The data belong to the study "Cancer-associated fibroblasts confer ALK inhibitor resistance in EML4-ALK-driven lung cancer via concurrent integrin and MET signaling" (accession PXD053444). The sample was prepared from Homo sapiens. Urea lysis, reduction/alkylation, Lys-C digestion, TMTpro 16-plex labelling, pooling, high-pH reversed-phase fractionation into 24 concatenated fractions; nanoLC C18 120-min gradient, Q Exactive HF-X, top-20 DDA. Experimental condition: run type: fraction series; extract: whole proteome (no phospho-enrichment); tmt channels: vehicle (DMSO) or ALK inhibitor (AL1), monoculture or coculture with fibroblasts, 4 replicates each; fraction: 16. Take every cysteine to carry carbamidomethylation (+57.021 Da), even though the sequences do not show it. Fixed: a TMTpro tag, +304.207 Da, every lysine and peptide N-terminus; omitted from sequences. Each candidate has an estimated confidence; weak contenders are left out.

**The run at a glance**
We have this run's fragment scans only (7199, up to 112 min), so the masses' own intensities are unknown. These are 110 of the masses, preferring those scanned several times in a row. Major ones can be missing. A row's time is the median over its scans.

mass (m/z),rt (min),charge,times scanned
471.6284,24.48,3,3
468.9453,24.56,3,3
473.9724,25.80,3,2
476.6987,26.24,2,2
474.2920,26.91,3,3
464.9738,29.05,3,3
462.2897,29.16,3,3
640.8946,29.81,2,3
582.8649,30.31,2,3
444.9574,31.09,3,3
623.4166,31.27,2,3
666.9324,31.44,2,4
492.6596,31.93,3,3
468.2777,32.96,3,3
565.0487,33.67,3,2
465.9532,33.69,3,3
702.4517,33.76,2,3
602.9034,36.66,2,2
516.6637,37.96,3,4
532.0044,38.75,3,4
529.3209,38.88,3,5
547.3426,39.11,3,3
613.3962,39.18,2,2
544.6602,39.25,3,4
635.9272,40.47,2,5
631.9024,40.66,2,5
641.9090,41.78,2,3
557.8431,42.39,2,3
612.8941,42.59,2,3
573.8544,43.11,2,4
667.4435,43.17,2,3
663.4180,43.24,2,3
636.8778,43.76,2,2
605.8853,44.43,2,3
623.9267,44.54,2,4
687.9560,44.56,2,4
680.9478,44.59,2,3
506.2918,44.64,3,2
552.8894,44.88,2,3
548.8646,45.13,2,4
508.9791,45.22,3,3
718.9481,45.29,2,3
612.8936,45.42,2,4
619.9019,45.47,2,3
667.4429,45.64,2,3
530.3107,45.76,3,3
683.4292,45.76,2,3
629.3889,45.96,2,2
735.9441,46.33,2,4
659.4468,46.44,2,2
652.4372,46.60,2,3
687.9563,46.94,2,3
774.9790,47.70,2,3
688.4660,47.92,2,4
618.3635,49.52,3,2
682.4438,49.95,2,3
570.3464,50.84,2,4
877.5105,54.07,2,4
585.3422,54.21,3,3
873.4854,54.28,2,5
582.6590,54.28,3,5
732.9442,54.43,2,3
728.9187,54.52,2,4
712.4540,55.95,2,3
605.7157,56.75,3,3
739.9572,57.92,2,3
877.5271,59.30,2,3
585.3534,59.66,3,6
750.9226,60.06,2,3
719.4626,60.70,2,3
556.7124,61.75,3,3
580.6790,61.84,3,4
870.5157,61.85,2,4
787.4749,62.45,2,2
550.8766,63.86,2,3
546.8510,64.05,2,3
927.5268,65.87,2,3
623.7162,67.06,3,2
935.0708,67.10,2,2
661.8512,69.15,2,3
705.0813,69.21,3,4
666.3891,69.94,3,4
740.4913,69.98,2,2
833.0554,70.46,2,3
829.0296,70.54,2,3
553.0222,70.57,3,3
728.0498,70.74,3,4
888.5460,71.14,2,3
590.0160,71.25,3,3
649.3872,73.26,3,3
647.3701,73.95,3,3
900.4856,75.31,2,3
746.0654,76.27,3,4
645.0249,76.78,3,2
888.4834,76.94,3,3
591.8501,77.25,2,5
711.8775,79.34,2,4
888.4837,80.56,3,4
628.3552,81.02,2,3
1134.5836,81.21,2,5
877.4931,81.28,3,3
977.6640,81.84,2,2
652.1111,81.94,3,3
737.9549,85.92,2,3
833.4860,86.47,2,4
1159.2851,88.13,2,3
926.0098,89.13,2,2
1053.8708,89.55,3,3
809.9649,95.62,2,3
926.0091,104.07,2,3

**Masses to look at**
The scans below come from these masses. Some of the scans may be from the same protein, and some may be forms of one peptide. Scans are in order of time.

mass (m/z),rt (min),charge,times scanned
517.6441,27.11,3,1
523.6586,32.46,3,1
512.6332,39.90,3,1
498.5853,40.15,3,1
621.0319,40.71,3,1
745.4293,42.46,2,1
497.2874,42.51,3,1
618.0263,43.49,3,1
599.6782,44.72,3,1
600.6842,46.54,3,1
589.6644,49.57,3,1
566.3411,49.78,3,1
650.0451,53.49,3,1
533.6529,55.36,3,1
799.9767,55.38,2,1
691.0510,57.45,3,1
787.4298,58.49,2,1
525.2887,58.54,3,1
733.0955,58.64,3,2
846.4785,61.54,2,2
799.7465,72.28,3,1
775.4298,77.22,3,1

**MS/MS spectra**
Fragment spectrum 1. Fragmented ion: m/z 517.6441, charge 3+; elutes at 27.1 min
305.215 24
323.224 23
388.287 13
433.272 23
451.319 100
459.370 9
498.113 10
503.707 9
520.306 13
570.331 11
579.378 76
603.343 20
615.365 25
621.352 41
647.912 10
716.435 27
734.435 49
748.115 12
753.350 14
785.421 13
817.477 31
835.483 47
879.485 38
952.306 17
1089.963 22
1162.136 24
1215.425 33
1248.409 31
Peak assignments: y(1) (451.319), y(2) (579.378), y(3) (716.435), y(4) (817.477), b(1) (433.272), b(2) (520.306), b(3) (621.352), b(4) (734.435), b(5) (835.483), b(3)-H2O (603.343), intact tag (305.215)
Assignment: QSTITHQK (confidence 99%)
Protein: Unconventional myosin-X (MYO10, Q9HD67)

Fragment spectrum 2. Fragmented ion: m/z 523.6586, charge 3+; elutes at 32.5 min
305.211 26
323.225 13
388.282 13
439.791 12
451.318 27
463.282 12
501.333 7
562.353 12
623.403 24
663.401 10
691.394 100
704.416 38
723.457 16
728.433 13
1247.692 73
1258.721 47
Peak assignments: y(1) (451.318), y(3) (623.403), y(5) 2+ (439.791), b(2) (463.282), b(3) (562.353), b(4) (691.394), a(4) (663.401)
Assignment: GTVEVRTAK (confidence 90%)
Protein: Unconventional myosin-X (MYO10, Q9HD67)

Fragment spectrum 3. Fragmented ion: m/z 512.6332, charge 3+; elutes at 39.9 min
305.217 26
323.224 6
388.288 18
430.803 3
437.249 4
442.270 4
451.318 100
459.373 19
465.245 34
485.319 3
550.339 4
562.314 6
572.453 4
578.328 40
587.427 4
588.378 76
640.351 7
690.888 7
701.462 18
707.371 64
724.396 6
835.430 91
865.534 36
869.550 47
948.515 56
Peak assignments: y(1) (451.318), y(2) (588.378), y(3) (701.462), b(1) (465.245), b(2) (578.328), b(3) (707.371), b(4) (835.430), b(5) (948.515), a(1) (437.249), a(2) (550.339), intact tag (305.217)
Assignment: CIEQLHK (confidence 99%)
Protein: Protein NOXP20 (FAM114A1, Q8IWE2)

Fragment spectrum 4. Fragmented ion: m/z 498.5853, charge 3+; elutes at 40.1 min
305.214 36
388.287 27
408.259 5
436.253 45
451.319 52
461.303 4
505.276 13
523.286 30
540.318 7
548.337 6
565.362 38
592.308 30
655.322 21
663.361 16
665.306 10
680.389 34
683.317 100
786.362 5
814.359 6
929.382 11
Peak assignments: y(1) (451.319), y(2) (565.362), y(3) (680.389), b(1) (436.253), b(2) (523.286), b(3) (683.317), b(4) (814.359), b(5) (929.382), y(2)-NH3 (548.337), y(3)-NH3 (663.361), b(2)-H2O (505.276), b(3)-H2O (665.306), a(1) (408.259), a(3) (655.322), a(4) (786.362), intact tag (305.214)
Assignment: MSCMDNK (confidence 99%)
Protein: Filamin-A (FLNA, P21333)

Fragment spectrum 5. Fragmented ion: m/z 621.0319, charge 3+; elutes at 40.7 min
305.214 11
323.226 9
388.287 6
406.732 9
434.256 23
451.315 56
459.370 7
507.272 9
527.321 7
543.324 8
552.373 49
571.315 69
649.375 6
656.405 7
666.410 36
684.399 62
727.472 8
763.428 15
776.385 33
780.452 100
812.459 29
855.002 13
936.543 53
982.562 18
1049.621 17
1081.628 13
Peak assignments: y(1) (451.315), y(3) (666.410), y(4) (780.452), y(6) (936.543), y(7) (1049.621), b(1) (434.256), b(2) (571.315), b(3) (684.399), b(4) (812.459), b(4) 2+ (406.732), b(6) (982.562), b(7) (1081.628), y(4)-NH3 (763.428), a(2) (543.324), a(3) (656.405), intact tag (305.214)
Assignment: EHLQLGVNNTK (confidence 99%)
Protein: Dystonin (DST, Q03001)

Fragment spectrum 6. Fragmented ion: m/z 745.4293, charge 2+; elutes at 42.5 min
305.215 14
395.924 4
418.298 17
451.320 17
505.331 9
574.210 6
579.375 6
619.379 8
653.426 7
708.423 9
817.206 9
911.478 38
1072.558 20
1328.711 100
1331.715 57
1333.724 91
Peak assignments: y(1) (451.320), y(2) (579.375), y(3) (708.423), y(6) (1072.558), b(1) (418.298), b(2) (505.331), b(3) (619.379), b(5) (911.478), intact tag (305.215)
Assignment: LSNYEQK (confidence 99%)
Protein: Transport and Golgi organization protein 1 homolog (MIA3, Q5JRA6)

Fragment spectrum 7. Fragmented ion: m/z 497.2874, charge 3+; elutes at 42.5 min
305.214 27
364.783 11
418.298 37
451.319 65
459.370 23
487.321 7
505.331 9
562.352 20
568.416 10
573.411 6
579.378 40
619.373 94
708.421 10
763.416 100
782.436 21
The same neutral mass as scan 6, in a different charge state and at about the same time. Recurring here: that scan's b(1), b(2), b(3), y(1), y(2) and y(3).
Peak assignments: y(1) (451.319), y(2) (579.378), y(3) (708.421), b(1) (418.298), b(2) (505.331), b(3) (619.373), b(4) (782.436), y(2)-NH3 (562.352), b(2)-H2O (487.321), intact tag (305.214)
Assignment: LSNYEQK (confidence 99%)
Protein: Transport and Golgi organization protein 1 homolog (MIA3, Q5JRA6)

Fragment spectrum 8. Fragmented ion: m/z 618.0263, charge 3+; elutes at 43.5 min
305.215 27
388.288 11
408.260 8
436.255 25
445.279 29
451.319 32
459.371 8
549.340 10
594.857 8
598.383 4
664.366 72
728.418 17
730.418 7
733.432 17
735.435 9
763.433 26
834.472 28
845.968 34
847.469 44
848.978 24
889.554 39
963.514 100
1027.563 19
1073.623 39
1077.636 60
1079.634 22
Peak assignments: y(1) (451.319), y(5) (889.554), y(5) 2+ (445.279), y(8) 2+ (594.857), b(1) (436.255), b(2) (549.340), b(3) (664.366), b(4) (763.433), b(5) (834.472), b(6) (963.514), a(1) (408.260), a(4) (735.435), intact tag (305.215)
Assignment: MIDVAEPGQRK (confidence 99%)
Protein: Pumilio homolog 1 (PUM1, Q14671)

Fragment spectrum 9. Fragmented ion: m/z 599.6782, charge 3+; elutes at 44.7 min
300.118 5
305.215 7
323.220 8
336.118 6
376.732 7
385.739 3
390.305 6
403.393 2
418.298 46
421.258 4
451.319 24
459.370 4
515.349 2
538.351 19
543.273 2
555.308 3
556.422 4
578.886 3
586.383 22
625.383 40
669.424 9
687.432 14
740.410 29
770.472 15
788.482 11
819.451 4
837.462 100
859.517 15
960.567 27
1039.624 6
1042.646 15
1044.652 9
Peak assignments: y(1) (451.319), y(2) (538.351), y(3) (625.383), y(4) (740.410), y(5) (837.462), b(1) (418.298), b(2) (515.349), b(3) (586.383), b(4) (687.432), b(5) (788.482), b(6) (859.517), b(7) (960.567), y(5)-H2O (819.451), b(4)-H2O (669.424), b(5)-H2O (770.472), a(1) (390.305), internal-PDS (300.118), internal-PATTAT (543.273), intact tag (305.215)
Assignment: LPATTATPDSSK (confidence 99%)
Protein: SH3 domain-containing kinase-binding protein 1 (SH3KBP1, Q96B97)

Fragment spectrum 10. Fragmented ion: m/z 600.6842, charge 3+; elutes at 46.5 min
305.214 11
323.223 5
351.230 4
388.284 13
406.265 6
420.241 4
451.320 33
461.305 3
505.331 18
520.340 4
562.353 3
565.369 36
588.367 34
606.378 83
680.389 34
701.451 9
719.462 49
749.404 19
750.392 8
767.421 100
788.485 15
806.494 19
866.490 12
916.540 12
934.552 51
Peak assignments: y(1) (451.320), y(3) (680.389), y(4) (767.421), y(5) (866.490), b(1) (406.265), b(2) (505.331), b(3) (606.378), b(4) (719.462), b(5) (806.494), b(6) (934.552), y(4)-H2O (749.404), y(4)-NH3 (750.392), b(3)-H2O (588.367), b(4)-H2O (701.451), b(5)-H2O (788.485), b(6)-H2O (916.540), intact tag (305.214)
Assignment: TVTISQVSDNK (confidence 99%)
Protein: SH3 domain-containing kinase-binding protein 1 (SH3KBP1, Q96B97)

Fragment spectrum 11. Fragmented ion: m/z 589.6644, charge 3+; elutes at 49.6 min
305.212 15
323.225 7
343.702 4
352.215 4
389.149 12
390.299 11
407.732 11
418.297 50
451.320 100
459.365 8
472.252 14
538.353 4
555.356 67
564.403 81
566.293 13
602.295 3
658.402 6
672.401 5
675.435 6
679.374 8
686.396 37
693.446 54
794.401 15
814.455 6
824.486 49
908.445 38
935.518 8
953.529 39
Peak assignments: y(1) (451.320), y(2) (564.403), y(3) (693.446), y(4) (824.486), y(5) (953.529), b(1) (418.297), b(2) (555.356), b(3) (686.396), b(3) 2+ (343.702), b(4) (814.455), b(4) 2+ (407.732), b(5) 2+ (472.252), b(7) 2+ (602.295), y(3)-H2O (675.435), y(5)-H2O (935.518), a(1) (390.299), a(3) (658.402), internal-MQE (389.149), intact tag (305.212)
Assignment: IHMQEMELK (confidence 99%)
Protein: RalBP1-associated Eps domain-containing protein 1 (REPS1, Q96D71)

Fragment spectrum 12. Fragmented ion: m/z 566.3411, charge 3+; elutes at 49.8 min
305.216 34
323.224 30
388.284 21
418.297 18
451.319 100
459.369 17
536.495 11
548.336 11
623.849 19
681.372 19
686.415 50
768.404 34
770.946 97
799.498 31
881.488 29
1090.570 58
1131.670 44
Peak assignments: y(1) (451.319), y(3) (681.372), y(4) (768.404), y(5) (881.488), b(1) (418.297), b(7) (1131.670), b(8) 2+ (623.849), y(2)-H2O (548.336), b(3)-NH3 (686.415), b(4)-NH3 (799.498), intact tag (305.216)
Assignment: IREILSDDK (confidence 99%)
Protein: CLIP-associating protein 1 (CLASP1, Q7Z460) (or a close relative)

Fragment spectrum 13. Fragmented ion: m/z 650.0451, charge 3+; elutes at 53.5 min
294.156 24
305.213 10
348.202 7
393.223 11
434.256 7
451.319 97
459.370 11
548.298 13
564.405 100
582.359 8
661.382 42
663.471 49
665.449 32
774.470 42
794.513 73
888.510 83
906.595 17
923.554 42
Peak assignments: y(1) (451.319), y(2) (564.405), y(3) (663.471), y(4) (794.513), y(5) (923.554), b(1) (434.256), b(2) (548.298), b(3) (661.382), b(4) (774.470), b(5) (888.510), intact tag (305.213)
Assignment: ENLLNHEMVLK (confidence 99%)
Protein: Dystonin (DST, Q03001)

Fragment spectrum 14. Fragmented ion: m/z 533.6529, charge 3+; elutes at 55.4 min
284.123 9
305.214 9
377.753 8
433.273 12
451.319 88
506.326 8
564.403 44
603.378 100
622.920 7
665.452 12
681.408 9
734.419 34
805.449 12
Peak assignments: y(1) (451.319), y(2) (564.403), y(3) (665.452), b(2) (433.273), b(4) (603.378), b(5) (734.419), b(6) (805.449), intact tag (305.214)
Assignment: GAVAMAETLK (confidence 99%)
Protein: Ran GTPase-activating protein 1 (RANGAP1, P46060)

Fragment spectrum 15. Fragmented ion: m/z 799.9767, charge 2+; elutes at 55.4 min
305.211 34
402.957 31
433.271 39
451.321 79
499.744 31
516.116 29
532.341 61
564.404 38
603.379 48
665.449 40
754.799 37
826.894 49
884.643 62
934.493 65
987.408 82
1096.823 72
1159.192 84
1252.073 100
Same neutral mass as scan 14, at another charge and at about the same time. Recurring here: scan 14's b(2), b(4), y(1), y(2) and y(3).
Peak assignments: y(1) (451.321), y(2) (564.404), y(3) (665.449), b(2) (433.271), b(3) (532.341), b(4) (603.379), b(7) (934.493)
Assignment: GAVAMAETLK (confidence 99%)
Protein: Ran GTPase-activating protein 1 (RANGAP1, P46060)

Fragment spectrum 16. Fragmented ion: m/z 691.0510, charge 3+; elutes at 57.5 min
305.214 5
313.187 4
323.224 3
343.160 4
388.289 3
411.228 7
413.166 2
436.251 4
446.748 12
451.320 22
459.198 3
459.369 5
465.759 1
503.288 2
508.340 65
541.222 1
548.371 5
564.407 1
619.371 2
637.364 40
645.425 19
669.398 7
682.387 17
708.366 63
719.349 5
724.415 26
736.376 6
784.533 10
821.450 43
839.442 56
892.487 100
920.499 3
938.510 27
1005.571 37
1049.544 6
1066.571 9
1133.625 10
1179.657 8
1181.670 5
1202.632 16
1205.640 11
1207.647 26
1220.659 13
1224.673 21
Peak assignments: y(1) (451.320), y(2) (508.340), y(4) (724.415), y(5) (839.442), y(6) (938.510), y(7) (1066.571), y(8) (1179.657), y(10) 2+ (682.387), b(1) (436.251), b(4) (708.366), b(5) (821.450), b(6) (892.487), b(7) (1005.571), b(8) (1133.625), y(3)-H2O (619.371), y(6)-H2O (920.499), y(7)-NH3 (1049.544), internal-AIQ (313.187), internal-QVD (343.160), intact tag (305.214)
Assignment: MSNALAIQVDSEGK (confidence 99%)
Protein: SNW domain-containing protein 1 (SNW1, Q13573)

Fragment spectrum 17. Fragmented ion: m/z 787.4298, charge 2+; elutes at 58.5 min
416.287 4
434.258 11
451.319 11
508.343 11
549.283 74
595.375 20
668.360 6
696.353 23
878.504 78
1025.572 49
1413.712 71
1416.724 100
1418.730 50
Peak assignments: y(1) (451.319), y(2) (508.343), y(3) (595.375), y(5) (878.504), y(6) (1025.572), b(1) (434.258), b(2) (549.283), b(3) (696.353), a(3) (668.360)
Assignment: EDFPWSGK (confidence 99%)
Protein: ATP-dependent DNA helicase Q1 (RECQL, P46063)

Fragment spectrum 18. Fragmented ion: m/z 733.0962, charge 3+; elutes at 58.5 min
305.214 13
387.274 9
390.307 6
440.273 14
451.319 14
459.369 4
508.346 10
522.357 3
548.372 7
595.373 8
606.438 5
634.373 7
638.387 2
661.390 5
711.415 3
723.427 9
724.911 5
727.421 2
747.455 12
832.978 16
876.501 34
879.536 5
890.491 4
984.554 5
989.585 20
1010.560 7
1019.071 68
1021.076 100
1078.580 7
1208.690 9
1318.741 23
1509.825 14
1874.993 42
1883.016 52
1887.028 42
Peak assignments: y(1) (451.319), y(2) (508.346), y(3) (595.373), y(4) (723.427), y(5) (879.536), y(5) 2+ (440.273), y(8) (1208.690), y(9) 2+ (661.390), y(12) 2+ (832.978), y(13) 2+ (890.491), b(3) (634.373), b(4) (747.455), b(5) (876.501), b(6) (989.585), b(9) (1318.741), y(7)-NH3 (1078.580), a(1) (390.307), precursor-NH3 3+ (727.421), intact tag (305.214)
Assignment: IDTIEIITDRQSGK (confidence 99%)
Protein: Heterogeneous nuclear ribonucleoproteins A2/B1 (HNRNPA2B1, P22626)

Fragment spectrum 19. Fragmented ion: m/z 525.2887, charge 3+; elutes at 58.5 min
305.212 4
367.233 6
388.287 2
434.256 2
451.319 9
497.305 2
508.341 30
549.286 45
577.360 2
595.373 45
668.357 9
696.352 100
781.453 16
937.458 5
The same neutral mass as scan 17, at another charge and at about the same time. Shared peaks include scan 17's b(1), b(2), b(3), y(1), y(2) and y(3).
Peak assignments: y(1) (451.319), y(2) (508.341), y(3) (595.373), y(4) (781.453), b(1) (434.256), b(2) (549.286), b(3) (696.352), y(3)-H2O (577.360), a(3) (668.357), intact tag (305.212)
Assignment: EDFPWSGK (confidence 99%)
Protein: ATP-dependent DNA helicase Q1 (RECQL, P46063)

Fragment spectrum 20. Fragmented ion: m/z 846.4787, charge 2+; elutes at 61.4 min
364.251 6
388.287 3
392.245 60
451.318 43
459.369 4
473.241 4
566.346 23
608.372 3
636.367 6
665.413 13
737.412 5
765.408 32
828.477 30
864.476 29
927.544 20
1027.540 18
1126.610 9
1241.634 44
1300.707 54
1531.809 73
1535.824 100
Peak assignments: y(1) (451.318), y(2) (566.346), y(3) (665.413), y(4) (828.477), y(5) (927.544), y(8) (1300.707), b(1) (392.245), b(3) (636.367), b(4) (765.408), b(5) (864.476), b(6) (1027.540), b(7) (1126.610), b(8) (1241.634), a(1) (364.251), a(3) (608.372), a(4) (737.412), internal-PFEV (473.241)
Assignment: SPFEVYVDK (confidence 99%)
Protein: Filamin-A (FLNA, P21333)

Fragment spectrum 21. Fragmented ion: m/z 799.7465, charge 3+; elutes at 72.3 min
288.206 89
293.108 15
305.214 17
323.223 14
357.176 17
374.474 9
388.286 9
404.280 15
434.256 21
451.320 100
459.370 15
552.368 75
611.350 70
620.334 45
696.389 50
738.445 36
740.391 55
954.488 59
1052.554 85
Peak assignments: y(1) (451.320), y(2) (611.350), y(3) (740.391), y(5) (954.488), b(1) (434.256), b(2) (620.334), intact tag (305.214)
Assignment: EWPGYGSTLFDVECK via the M+1 peak (confidence 90%)
Protein: Unconventional myosin-X (MYO10, Q9HD67)

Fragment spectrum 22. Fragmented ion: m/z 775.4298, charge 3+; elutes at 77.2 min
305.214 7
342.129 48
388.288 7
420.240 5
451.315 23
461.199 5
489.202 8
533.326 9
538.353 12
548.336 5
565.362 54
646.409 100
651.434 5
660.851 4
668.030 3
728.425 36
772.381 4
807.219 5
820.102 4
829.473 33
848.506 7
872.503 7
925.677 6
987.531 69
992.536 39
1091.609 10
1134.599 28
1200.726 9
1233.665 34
Peak assignments: y(1) (451.315), y(2) (565.362), y(3) (728.425), y(4) (829.473), y(5) (992.536), y(6) (1091.609), b(1) (420.240), b(2) (533.326), b(3) (646.409), b(5) (872.503), b(6) (987.531), b(7) (1134.599), b(8) (1233.665), y(2)-NH3 (548.336), internal-PED (342.129), intact tag (305.214)
Assignment: DLLPEDFVVYTYNK (confidence 99%)
Protein: Disintegrin and metalloproteinase domain-containing protein 9 (ADAM9, Q13443)

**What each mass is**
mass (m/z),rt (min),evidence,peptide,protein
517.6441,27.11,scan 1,QSTITHQK,MYO10
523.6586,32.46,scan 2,GTVEVRTAK,MYO10
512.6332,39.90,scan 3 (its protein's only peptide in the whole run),CIEQLHK,FAM114A1 (rests on one peptide)
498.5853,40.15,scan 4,MSCMDNK,FLNA
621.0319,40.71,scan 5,EHLQLGVNNTK,DST
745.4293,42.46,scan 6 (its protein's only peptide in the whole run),LSNYEQK,MIA3 (rests on one peptide)
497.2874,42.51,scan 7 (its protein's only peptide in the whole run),LSNYEQK,MIA3 (rests on one peptide)
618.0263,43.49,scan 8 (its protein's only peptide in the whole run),MIDVAEPGQRK,PUM1 (rests on one peptide)
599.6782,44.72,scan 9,LPATTATPDSSK,SH3KBP1
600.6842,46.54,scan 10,TVTISQVSDNK,SH3KBP1
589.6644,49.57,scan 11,IHMQEMELK,REPS1
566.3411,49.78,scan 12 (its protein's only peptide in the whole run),IREILSDDK,CLASP1 (or a close relative) (rests on one peptide)
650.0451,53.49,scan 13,ENLLNHEMVLK,DST
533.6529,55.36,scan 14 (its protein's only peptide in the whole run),GAVAMAETLK,RANGAP1 (rests on one peptide)
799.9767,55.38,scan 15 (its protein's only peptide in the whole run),GAVAMAETLK,RANGAP1 (rests on one peptide)
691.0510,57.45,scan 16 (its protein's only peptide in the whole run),MSNALAIQVDSEGK,SNW1 (rests on one peptide)
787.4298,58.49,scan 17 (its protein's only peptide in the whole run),EDFPWSGK,RECQL (rests on one peptide)
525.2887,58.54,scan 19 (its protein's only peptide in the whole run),EDFPWSGK,RECQL (rests on one peptide)
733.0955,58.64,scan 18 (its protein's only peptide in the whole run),IDTIEIITDRQSGK,HNRNPA2B1 (rests on one peptide)
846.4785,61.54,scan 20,SPFEVYVDK,FLNA
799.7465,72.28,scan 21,EWPGYGSTLFDVECK via the M+1 peak,MYO10
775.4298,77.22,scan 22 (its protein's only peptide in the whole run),DLLPEDFVVYTYNK,ADAM9 (rests on one peptide)

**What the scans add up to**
- Scans 1, 2 and 21: 3 peptides of Unconventional myosin-X (MYO10, Q9HD67). These scans cover residues 46-53, 1259-1267 and 1949-1963 of its 2058 residues.
- Scans 4 and 20: 2 peptides of Filamin-A (FLNA, P21333). These scans cover residues 368-376 and 1400-1406 of its 2647 residues.
- Scans 5 and 13: 2 peptides of Dystonin (DST, Q03001). These scans cover residues 2697-2707 and 3005-3015 of its 7570 residues.
- Scans 9 and 10: 2 peptides of SH3 domain-containing kinase-binding protein 1 (SH3KBP1, Q96B97). These scans cover residues 248-259 and 536-546 of its 665 residues.